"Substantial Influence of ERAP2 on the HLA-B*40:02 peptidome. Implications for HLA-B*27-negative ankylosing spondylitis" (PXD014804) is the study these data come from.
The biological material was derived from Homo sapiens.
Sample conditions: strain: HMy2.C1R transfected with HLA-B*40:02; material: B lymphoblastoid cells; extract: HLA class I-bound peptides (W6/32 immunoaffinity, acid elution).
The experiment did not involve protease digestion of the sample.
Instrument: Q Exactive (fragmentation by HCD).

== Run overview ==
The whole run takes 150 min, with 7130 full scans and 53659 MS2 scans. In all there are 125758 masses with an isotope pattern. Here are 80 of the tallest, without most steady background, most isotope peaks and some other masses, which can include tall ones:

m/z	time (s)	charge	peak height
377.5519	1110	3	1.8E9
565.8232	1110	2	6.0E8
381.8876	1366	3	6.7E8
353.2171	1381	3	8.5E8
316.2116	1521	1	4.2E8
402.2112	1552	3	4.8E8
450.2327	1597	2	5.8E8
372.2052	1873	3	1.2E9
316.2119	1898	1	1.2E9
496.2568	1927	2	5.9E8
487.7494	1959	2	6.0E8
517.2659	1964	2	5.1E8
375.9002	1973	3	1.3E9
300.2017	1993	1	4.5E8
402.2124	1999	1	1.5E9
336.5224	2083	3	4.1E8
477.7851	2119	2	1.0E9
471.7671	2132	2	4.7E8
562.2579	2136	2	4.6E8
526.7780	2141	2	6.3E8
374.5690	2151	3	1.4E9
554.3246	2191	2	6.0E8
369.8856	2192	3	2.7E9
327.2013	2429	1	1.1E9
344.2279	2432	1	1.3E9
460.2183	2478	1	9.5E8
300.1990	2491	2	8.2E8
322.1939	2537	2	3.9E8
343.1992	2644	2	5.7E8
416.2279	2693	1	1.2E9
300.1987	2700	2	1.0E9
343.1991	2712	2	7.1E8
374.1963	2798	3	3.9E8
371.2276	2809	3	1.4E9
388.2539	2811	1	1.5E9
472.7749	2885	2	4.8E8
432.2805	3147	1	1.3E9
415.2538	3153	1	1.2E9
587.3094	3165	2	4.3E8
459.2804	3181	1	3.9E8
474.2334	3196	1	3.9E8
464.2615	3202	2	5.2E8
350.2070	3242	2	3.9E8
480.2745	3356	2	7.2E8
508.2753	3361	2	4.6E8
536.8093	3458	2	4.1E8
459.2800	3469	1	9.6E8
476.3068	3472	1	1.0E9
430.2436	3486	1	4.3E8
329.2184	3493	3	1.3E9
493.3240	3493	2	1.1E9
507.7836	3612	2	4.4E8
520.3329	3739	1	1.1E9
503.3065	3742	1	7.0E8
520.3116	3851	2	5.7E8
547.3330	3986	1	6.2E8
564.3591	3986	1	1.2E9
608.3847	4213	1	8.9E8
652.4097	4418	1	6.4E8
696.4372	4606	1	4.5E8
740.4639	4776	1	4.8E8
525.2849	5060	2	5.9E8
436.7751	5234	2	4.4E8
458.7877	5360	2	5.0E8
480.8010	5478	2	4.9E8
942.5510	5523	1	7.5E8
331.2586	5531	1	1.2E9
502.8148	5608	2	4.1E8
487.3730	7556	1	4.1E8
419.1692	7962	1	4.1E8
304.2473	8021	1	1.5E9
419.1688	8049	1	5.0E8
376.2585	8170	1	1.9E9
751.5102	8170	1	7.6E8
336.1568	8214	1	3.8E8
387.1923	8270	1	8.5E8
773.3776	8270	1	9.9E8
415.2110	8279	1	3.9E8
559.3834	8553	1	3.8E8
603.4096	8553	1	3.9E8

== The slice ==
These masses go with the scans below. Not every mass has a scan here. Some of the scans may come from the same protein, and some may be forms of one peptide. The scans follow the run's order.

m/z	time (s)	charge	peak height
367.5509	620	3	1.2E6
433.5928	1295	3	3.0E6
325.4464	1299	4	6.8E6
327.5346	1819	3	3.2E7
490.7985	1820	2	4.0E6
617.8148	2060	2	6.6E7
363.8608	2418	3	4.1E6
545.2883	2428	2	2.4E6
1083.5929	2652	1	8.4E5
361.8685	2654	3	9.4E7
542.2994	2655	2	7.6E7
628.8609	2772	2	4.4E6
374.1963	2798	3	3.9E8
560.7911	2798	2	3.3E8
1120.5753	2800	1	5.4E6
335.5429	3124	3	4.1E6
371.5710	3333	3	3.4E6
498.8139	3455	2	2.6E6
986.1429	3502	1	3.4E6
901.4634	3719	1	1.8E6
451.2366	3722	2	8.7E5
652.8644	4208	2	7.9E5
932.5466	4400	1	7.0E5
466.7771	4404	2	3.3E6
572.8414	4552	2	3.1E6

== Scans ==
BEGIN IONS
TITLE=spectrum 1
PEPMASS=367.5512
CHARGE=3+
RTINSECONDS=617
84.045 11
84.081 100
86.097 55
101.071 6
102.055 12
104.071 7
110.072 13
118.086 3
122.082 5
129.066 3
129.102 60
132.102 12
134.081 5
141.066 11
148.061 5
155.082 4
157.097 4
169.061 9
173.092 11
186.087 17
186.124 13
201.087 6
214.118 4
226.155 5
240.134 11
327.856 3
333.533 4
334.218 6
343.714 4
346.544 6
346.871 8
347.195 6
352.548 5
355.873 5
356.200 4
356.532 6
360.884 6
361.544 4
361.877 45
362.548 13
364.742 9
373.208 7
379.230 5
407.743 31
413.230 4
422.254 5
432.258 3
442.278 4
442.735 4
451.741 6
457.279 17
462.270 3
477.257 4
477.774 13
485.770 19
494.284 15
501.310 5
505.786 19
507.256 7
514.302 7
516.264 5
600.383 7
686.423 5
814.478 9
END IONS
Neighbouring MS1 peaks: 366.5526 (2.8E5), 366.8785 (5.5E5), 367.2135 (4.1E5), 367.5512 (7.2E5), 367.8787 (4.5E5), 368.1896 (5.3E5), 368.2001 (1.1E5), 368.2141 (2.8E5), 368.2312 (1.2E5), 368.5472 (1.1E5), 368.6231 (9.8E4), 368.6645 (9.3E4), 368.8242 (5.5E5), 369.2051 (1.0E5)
Candidate: KEDKPRKSL, 0.98
Peak labels: 84.081 K-NH3 immonium, 86.097 L/I immonium, 361.877 precursor-NH3^3, 477.774 y8-H2O^2, 132.102 y1, 102.055 E immonium, 84.045 E-H2O immonium, 240.134 b2-H2O, 364.742 y6^2, 600.383 y5, 422.254 y7^2, 361.544 precursor-H2O^3

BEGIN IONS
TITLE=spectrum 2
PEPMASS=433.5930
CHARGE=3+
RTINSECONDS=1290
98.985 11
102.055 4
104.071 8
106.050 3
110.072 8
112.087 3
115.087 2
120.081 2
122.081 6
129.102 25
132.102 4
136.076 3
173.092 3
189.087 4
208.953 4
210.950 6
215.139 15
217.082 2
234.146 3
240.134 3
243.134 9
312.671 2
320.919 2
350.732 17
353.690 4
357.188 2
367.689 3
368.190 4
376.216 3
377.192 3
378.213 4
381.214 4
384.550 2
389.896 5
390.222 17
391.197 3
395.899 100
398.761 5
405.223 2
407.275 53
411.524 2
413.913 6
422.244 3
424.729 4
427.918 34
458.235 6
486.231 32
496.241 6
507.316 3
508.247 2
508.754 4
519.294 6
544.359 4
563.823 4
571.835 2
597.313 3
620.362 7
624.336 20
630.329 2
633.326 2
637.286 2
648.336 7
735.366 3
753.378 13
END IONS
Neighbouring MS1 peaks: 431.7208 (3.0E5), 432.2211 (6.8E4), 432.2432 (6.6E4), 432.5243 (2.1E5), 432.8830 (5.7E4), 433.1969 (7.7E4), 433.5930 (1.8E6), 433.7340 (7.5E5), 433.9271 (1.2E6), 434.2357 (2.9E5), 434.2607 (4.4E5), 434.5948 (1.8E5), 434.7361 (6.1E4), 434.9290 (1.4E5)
Candidate: REAELRKQRL, 0.95
Peak labels: 407.275 y6^2, 427.918 precursor-NH3^3, 486.231 b4, 350.732 y5^2, 458.235 a4, 398.761 y6-NH3^2, 102.055 E immonium, 544.359 y4, 132.102 y1, 378.213 b6^2, 507.316 y8^2, 112.087 R-NH3 immonium, 571.835 y9^2, 357.188 b3

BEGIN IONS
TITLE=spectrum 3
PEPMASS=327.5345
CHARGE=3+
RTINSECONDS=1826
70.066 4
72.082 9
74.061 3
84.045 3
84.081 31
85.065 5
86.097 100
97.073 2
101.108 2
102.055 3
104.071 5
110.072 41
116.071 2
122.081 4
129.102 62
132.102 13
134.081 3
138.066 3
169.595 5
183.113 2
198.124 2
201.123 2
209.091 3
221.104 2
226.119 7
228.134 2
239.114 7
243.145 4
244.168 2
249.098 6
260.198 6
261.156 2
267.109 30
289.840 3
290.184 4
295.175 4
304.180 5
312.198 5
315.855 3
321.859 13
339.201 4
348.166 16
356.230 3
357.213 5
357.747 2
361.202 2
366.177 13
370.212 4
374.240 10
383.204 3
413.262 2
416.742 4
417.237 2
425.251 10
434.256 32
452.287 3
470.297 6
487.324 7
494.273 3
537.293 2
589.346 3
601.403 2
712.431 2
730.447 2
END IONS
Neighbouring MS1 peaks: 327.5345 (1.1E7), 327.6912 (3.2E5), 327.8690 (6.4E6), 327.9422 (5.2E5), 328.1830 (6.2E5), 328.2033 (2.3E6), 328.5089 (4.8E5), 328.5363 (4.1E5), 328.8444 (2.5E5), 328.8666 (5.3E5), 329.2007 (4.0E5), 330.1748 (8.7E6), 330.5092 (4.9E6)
Candidate: HEVKLNKL, 0.99
Peak labels: 86.097 L/I immonium, 110.072 H immonium, 84.081 K-NH3 immonium, 267.109 b2, 348.166 b3-H2O, 132.102 y1, 321.859 precursor-NH3^3, 366.177 b3, 374.240 y3, 425.251 b7^2, 72.082 V immonium, 487.324 y4, 239.114 a2, 470.297 y4-NH3, 249.098 b2-H2O, 260.198 y2, 304.180 b5^2, 357.213 y3-NH3, 243.145 int. NK, 416.742 b7-NH3^2, 295.175 b5-H2O^2, 494.273 b4, 589.346 b5-H2O, 102.055 E immonium, 356.230 y3-H2O, 84.045 E-H2O immonium, 361.202 b6^2, 357.747 y6^2, 413.262 y7-H2O^2, 228.134 int. LN, 244.168 y4^2, 101.108 K immonium

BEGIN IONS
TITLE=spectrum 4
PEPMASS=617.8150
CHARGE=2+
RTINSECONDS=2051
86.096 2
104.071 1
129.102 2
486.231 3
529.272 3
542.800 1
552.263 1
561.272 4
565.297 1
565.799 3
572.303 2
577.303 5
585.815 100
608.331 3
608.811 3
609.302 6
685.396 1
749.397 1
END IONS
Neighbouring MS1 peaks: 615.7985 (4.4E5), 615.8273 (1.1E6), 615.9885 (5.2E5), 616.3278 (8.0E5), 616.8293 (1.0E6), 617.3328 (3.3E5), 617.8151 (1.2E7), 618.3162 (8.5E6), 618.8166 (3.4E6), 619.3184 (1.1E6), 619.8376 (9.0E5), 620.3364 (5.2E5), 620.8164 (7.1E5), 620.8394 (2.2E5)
Candidate: REAEM(ox)RNSIL, 0.60
Peak labels: 585.815 precursor-CH4SO^2, 609.302 precursor-NH3^2, 608.811 precursor-H2O^2, 486.231 b4, 86.096 L/I immonium, 685.396 y6-CH4SO, 749.397 y6, 552.263 b9^2

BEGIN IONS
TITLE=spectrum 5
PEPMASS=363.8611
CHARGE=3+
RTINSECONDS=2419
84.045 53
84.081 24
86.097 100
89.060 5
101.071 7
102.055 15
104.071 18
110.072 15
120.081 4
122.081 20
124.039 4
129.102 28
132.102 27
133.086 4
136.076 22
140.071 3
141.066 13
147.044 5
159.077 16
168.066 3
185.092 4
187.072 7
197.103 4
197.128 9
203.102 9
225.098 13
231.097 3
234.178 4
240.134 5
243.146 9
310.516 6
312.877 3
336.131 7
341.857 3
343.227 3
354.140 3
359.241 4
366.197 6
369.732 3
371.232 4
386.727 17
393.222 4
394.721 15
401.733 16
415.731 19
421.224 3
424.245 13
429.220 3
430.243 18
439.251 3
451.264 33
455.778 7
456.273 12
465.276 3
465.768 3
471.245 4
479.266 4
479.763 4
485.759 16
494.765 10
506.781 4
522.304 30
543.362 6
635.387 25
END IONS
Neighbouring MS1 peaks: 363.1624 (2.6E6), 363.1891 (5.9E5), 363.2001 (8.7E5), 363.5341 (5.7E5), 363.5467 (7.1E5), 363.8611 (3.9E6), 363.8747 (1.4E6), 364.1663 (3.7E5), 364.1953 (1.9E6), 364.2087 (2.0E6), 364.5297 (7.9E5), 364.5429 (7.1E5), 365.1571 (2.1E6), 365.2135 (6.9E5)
Candidate: TESHIYRAL, 0.99
Peak labels: 86.097 L/I immonium, 84.045 E-H2O immonium, 522.304 y4, 132.102 y1, 635.387 y5, 136.076 Y immonium, 430.243 y7^2, 386.727 y6^2, 485.759 y8-H2O^2, 110.072 H immonium, 102.055 E immonium, 494.765 y8^2, 203.102 a2, 336.131 int. ESH-H2O, 359.241 y3, 354.140 int. ESH, 231.097 b2

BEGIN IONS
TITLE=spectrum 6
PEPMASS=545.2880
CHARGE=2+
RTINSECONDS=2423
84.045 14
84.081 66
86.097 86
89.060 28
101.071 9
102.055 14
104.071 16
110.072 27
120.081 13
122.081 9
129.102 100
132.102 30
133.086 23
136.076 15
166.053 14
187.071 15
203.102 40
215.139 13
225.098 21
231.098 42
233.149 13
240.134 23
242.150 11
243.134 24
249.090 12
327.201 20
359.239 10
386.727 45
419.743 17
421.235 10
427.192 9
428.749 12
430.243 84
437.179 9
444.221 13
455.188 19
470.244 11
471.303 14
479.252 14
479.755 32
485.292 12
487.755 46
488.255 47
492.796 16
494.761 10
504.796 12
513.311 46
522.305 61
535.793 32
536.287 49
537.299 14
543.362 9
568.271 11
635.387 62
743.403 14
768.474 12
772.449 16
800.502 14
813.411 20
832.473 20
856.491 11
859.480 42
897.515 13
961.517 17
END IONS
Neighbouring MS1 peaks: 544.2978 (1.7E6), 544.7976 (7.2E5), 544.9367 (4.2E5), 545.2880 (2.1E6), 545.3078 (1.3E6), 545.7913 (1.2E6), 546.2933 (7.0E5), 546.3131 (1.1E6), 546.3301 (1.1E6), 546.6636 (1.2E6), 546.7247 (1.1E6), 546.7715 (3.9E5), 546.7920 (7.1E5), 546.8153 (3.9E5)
Same neutral mass as scan 5, in a different charge state and at about the same time. Shared peaks include scan 5's b2, y1, y3, y4, y5, y6^2, y7^2 and y8^2.
Candidate: TESHIYRAL, 0.99
Peak labels: 86.097 L/I immonium, 430.243 y7^2, 635.387 y5, 522.305 y4, 536.287 precursor-H2O^2, 386.727 y6^2, 231.098 b2, 859.480 y7, 203.102 a2, 132.102 y1, 110.072 H immonium, 225.098 int. SH, 455.188 b4, 772.449 y6, 136.076 Y immonium, 102.055 E immonium, 84.045 E-H2O immonium, 444.221 b7^2, 568.271 b5, 494.761 y8^2, 421.235 y7-H2O^2, 359.239 y3, 427.192 a4, 437.179 b4-H2O

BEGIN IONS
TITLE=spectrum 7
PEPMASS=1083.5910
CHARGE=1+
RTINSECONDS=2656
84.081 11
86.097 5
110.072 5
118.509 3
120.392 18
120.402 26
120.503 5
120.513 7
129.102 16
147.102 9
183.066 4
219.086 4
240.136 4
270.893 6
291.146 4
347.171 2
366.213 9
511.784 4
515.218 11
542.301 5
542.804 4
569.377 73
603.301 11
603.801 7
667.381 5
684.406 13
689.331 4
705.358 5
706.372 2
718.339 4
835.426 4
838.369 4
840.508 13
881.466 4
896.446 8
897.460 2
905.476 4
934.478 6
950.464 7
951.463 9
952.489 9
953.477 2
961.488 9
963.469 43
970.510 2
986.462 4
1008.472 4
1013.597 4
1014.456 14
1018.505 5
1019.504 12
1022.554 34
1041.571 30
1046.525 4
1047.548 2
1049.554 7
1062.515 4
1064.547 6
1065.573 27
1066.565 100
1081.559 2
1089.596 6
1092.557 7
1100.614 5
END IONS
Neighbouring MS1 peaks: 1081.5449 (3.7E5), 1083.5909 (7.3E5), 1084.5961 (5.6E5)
Candidate: NERDPIRAL, 0.99
Peak labels: 1066.565 precursor-NH3, 569.377 y5, 1065.573 precursor-H2O, 684.406 y6, 840.508 y7, 515.218 b4, 952.489 b8, 934.478 b8-H2O, 86.097 L/I immonium, 667.381 y6-NH3, 881.466 b7

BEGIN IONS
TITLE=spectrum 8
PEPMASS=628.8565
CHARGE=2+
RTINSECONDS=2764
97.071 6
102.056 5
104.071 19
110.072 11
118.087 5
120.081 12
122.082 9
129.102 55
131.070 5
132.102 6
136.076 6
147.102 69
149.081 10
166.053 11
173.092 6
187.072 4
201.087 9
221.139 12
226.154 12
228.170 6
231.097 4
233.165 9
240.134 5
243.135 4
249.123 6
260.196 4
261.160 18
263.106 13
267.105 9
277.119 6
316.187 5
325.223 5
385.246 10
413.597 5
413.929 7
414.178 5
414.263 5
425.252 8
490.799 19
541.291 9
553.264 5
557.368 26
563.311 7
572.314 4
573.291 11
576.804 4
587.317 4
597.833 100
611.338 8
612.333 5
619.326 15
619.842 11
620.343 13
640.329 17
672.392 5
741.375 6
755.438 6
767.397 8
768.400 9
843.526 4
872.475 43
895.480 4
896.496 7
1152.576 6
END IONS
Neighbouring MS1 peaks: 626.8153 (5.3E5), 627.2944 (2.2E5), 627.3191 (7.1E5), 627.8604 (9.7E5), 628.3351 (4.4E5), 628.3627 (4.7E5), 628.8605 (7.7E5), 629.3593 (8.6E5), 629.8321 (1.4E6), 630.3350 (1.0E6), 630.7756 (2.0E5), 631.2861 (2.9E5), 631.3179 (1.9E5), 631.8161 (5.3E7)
Against scan 3, this peptide measures about 276.12 Da heavier. The peaks in common include that scan's y1 and y2. Shifted by that mass, divided by the ion's charge: that scan's b7^2 to 563.311 (b9^2 here).
Candidate: FEHEVKLNKL, 0.90
Peak labels: 490.799 y8^2, 620.343 precursor-NH3^2, 120.081 F immonium, 110.072 H immonium, 563.311 b9^2, 132.102 y1, 249.123 a2, 277.119 b2, 102.056 E immonium, 414.178 b3, 843.526 y7, 260.196 y2

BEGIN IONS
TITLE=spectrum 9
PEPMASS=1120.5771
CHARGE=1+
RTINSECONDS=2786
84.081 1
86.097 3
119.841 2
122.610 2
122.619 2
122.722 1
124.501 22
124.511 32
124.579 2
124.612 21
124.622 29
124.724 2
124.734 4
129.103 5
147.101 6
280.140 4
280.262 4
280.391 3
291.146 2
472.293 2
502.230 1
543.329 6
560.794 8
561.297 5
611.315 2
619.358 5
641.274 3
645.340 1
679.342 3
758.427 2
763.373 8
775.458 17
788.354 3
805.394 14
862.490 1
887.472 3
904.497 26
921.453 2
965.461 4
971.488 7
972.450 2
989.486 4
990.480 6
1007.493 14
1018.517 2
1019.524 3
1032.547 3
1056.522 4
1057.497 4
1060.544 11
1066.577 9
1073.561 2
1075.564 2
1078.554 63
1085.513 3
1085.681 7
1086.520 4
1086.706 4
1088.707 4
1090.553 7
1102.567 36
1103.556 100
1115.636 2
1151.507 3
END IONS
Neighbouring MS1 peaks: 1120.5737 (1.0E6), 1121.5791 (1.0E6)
Candidate: SEERFRPSL, 0.99
Peak labels: 1103.556 precursor-NH3, 1102.567 precursor-H2O, 904.497 y7, 775.458 y6, 805.394 b6, 971.488 b8-H2O, 619.358 y5, 989.486 b8, 887.472 y7-NH3, 86.097 L/I immonium, 788.354 b6-NH3, 472.293 y4, 758.427 y6-NH3, 972.450 b8-NH3, 502.230 b4

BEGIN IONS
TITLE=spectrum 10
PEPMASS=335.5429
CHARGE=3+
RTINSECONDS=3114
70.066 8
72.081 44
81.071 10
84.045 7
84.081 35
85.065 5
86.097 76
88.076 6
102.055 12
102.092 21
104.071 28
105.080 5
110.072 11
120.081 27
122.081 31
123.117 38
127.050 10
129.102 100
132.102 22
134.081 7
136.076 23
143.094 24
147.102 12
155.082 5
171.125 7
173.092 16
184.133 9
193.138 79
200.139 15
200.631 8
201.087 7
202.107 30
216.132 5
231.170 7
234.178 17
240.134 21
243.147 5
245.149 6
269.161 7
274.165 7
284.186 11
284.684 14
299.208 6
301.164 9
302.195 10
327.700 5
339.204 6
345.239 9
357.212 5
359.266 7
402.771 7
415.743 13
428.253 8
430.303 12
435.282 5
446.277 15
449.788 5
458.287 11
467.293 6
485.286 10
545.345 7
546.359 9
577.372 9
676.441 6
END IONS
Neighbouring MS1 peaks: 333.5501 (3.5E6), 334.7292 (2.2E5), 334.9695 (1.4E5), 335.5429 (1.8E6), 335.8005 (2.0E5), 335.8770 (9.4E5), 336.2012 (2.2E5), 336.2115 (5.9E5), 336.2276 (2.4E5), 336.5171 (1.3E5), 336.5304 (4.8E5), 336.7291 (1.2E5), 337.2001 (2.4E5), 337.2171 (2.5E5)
Candidate: AEKVFAKVL, 0.80
Peak labels: 86.097 L/I immonium, 72.081 V immonium, 84.081 K-NH3 immonium, 120.081 F immonium, 132.102 y1, 173.092 a2, 446.277 int. KVFA, 102.055 E immonium, 430.303 y4, 458.287 y8-H2O^2, 577.372 y5, 428.253 b4, 201.087 b2, 402.771 y7^2, 84.045 E-H2O immonium, 231.170 y2, 359.266 y3, 299.208 int. AKV, 676.441 y6, 339.204 int. EKV-H2O, 467.293 y8^2, 357.212 int. EKV

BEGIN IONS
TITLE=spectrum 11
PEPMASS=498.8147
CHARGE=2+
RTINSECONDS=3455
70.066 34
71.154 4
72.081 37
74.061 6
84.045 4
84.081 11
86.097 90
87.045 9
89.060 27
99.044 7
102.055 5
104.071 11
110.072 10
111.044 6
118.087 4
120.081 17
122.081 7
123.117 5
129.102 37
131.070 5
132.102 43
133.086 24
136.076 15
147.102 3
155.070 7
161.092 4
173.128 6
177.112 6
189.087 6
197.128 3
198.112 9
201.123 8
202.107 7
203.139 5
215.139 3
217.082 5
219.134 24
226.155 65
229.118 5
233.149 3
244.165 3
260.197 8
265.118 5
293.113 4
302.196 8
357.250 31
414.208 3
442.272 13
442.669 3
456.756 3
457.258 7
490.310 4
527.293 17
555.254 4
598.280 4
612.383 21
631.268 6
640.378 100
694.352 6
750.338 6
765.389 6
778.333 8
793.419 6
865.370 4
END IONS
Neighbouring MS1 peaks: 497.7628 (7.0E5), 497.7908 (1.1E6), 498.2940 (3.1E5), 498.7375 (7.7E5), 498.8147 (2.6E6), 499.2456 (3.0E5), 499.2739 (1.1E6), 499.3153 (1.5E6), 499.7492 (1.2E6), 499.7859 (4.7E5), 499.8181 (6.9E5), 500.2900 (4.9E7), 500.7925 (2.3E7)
Candidate: REQLLPKL, 0.99
Peak labels: 640.378 b5, 86.097 L/I immonium, 132.102 y1, 70.066 P immonium, 357.250 y3, 612.383 a5, 527.293 b4, 84.081 K-NH3 immonium, 260.197 y2, 102.055 E immonium, 84.045 E-H2O immonium, 414.208 b3

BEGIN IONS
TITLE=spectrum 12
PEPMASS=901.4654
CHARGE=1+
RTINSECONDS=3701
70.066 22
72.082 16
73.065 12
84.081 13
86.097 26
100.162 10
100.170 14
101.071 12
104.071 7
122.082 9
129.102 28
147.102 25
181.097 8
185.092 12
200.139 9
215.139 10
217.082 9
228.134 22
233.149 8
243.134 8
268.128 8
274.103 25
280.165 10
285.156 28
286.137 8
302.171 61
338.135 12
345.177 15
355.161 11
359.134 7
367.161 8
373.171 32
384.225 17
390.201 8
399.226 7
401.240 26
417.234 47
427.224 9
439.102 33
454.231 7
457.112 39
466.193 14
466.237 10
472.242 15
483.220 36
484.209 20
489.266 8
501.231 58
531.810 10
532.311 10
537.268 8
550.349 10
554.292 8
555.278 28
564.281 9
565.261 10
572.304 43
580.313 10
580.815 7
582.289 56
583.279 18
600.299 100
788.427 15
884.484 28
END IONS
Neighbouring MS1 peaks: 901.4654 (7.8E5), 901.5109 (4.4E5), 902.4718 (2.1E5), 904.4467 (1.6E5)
Candidate: SEGVQVPSV, 0.98
Peak labels: 600.299 b6, 302.171 y3, 501.231 b5, 582.289 b6-H2O, 572.304 a6, 483.220 b5-H2O, 373.171 b4, 285.156 int. GVQ, 401.240 y4, 274.103 b3, 70.066 P immonium, 484.209 b5-NH3, 384.225 int. GVQV, 72.082 V immonium, 345.177 a4, 101.071 Q immonium, 355.161 b4-H2O, 217.082 b2, 286.137 int. EGV, 268.128 int. EGV-H2O

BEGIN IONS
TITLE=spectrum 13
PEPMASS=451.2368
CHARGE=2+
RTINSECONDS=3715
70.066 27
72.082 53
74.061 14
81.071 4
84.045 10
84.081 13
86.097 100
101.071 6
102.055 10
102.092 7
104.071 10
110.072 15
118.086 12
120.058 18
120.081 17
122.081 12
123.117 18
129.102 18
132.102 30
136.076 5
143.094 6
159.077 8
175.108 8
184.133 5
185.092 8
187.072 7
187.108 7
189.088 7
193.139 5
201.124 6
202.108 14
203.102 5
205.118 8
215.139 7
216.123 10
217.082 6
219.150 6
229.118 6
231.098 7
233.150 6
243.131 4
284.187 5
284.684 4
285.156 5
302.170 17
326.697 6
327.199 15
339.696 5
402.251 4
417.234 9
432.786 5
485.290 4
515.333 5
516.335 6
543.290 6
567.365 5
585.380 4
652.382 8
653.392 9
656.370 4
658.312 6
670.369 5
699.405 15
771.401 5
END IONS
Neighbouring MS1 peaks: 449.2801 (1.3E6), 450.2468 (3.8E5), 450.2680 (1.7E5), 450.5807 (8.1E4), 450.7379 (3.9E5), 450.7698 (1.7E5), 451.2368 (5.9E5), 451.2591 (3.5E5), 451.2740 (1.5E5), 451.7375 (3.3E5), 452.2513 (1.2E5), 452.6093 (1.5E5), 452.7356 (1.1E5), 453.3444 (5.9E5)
Candidate: SEGVQVPSV, 0.95
Peak labels: 72.082 V immonium, 70.066 P immonium, 302.170 y3, 118.086 y1, 102.055 E immonium, 84.045 E-H2O immonium, 205.118 y2, 189.088 a2, 187.108 y2-H2O, 217.082 b2, 101.071 Q immonium

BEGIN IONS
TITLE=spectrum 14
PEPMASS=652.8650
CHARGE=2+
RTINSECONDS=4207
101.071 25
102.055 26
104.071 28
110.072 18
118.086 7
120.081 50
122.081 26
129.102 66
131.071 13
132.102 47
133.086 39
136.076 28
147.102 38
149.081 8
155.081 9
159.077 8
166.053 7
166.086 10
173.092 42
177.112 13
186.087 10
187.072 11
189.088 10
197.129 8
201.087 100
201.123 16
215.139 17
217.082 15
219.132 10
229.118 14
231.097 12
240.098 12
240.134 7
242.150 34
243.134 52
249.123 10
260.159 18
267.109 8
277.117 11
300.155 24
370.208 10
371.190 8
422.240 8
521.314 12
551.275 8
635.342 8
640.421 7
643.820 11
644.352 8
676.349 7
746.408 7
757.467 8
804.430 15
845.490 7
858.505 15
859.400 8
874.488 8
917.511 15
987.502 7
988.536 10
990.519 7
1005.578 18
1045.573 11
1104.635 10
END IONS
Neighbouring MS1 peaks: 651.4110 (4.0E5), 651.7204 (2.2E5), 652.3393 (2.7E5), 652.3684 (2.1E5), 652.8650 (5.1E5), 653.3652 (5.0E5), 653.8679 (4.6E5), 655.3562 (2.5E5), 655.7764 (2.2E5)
Candidate: AEVFTKQIQQL, 0.99
Peak labels: 201.087 b2, 243.134 y2-NH3, 120.081 F immonium, 132.102 y1, 173.092 a2, 242.150 y2-H2O, 102.055 E immonium, 101.071 Q immonium, 300.155 b3, 260.159 y2, 1005.578 y8, 804.430 b7, 917.511 b8, 858.505 y7, 1045.573 b9, 370.208 y3-H2O, 1104.635 y9, 988.536 y8-NH3, 371.190 y3-NH3, 757.467 y6, 644.352 precursor-NH3^2

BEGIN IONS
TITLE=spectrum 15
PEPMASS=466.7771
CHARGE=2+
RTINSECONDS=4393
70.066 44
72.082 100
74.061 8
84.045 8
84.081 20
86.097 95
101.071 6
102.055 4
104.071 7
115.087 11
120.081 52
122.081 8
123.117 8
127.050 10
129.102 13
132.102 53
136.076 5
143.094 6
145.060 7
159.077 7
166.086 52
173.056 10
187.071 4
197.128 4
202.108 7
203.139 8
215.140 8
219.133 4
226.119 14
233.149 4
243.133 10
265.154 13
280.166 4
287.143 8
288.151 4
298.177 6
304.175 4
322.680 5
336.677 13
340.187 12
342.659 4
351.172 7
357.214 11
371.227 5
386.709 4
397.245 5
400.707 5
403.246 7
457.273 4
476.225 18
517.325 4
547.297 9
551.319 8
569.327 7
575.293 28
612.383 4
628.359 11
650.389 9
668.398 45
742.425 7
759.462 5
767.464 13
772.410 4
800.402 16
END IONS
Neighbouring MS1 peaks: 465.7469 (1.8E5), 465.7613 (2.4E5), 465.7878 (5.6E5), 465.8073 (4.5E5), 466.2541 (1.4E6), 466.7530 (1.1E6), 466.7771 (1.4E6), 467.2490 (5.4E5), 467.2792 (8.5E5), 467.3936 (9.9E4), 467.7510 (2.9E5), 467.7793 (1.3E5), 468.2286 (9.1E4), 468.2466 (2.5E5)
Candidate: KELPTVVF, 0.95
Peak labels: 72.082 V immonium, 86.097 L/I immonium, 120.081 F immonium, 166.086 y1, 668.398 b6, 70.066 P immonium, 84.081 K-NH3 immonium, 767.464 b7, 265.154 y2, 340.187 int. ELP, 243.133 int. EL, 650.389 b6-H2O, 551.319 b5-H2O, 74.061 T immonium, 84.045 E-H2O immonium, 215.140 int. EL-CO, 569.327 b5, 298.177 int. PTV, 371.227 b3, 397.245 int. PTVV, 102.055 E immonium, 280.166 int. PTV-H2O

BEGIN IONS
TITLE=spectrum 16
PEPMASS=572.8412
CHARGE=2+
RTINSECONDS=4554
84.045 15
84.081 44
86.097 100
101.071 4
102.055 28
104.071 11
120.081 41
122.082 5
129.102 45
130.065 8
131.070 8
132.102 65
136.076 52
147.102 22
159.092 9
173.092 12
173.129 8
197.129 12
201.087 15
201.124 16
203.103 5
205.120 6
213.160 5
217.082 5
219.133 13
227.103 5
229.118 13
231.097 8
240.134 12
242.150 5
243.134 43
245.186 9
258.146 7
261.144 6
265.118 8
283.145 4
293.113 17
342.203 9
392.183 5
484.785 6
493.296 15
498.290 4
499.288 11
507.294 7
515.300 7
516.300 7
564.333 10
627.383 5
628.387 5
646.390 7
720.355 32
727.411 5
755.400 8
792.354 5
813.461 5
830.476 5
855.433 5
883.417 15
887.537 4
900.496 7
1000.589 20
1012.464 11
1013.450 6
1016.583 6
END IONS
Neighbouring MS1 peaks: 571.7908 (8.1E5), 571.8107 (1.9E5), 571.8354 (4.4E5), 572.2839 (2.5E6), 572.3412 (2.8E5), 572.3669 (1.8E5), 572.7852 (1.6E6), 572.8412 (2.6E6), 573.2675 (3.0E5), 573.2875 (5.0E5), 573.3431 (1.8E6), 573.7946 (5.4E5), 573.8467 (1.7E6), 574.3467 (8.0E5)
Candidate: KEQIKWSLL, 0.99
Peak labels: 86.097 L/I immonium, 132.102 y1, 84.081 K-NH3 immonium, 102.055 E immonium, 84.045 E-H2O immonium, 240.134 b2-H2O, 499.288 b4, 564.333 precursor-NH3^2, 159.092 W immonium, 245.186 y2, 507.294 b8^2, 900.496 b7, 646.390 y5, 515.300 int. IKWS, 258.146 b2, 1016.583 y8, 813.461 b6, 628.387 y5-H2O, 627.383 b5, 101.071 Q immonium, 498.290 b8-H2O^2, 887.537 y7

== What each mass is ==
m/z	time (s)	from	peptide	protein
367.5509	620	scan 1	KEDKPRKSL	BARD1
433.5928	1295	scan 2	REAELRKQRL	GNL3
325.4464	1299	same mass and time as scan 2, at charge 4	REAELRKQRL	GNL3
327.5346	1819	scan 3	HEVKLNKL	ATP6V0D1
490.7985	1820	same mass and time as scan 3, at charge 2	HEVKLNKL	ATP6V0D1
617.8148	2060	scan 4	REAEM(ox)RNSIL (uncertain)	PDCD5, if the peptide is right
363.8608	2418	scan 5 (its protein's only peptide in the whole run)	TESHIYRAL	CYB561D2 (rests on one peptide)
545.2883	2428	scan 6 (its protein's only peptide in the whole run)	TESHIYRAL	CYB561D2 (rests on one peptide)
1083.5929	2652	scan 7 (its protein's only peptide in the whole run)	NERDPIRAL	HERC5 (rests on one peptide)
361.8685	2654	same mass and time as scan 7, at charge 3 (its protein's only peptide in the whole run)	NERDPIRAL	HERC5 (rests on one peptide)
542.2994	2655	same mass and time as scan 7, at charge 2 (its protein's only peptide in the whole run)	NERDPIRAL	HERC5 (rests on one peptide)
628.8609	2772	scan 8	FEHEVKLNKL	ATP6V0D1
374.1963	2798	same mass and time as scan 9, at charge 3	SEERFRPSL	CTNNA1
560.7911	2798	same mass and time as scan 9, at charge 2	SEERFRPSL	CTNNA1
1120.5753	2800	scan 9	SEERFRPSL	CTNNA1
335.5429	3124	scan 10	AEKVFAKVL (uncertain)	AMPD3, if the peptide is right
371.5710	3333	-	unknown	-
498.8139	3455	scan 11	REQLLPKL	BARD1
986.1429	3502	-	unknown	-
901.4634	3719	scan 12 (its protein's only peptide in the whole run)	SEGVQVPSV	RPSA2 (or a close relative) (rests on one peptide)
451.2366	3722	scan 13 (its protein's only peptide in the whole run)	SEGVQVPSV	RPSA2 (or a close relative) (rests on one peptide)
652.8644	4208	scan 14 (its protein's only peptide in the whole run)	AEVFTKQIQQL	CCDC136 (rests on one peptide)
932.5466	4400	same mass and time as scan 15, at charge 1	KELPTVVF	GNL3
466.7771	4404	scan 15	KELPTVVF	GNL3
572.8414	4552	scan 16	KEQIKWSLL	COPZ1 (or a close relative)

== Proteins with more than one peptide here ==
- Scans 1 and 11: 2 peptides of BRCA1-associated RING domain protein 1 (BARD1, Q99728). These scans cover residues 124-132 and 664-671 of its 777 residues.
- Scans 2 and 15: 2 peptides of Guanine nucleotide-binding protein-like 3 (GNL3, Q9BVP2). These scans cover residues 62-71 and 197-204 of its 549 residues.
- Scans 3 and 8: 2 peptides of V-type proton ATPase subunit d 1 (ATP6V0D1, P61421). These scans cover residues 295-304 of its 351 residues.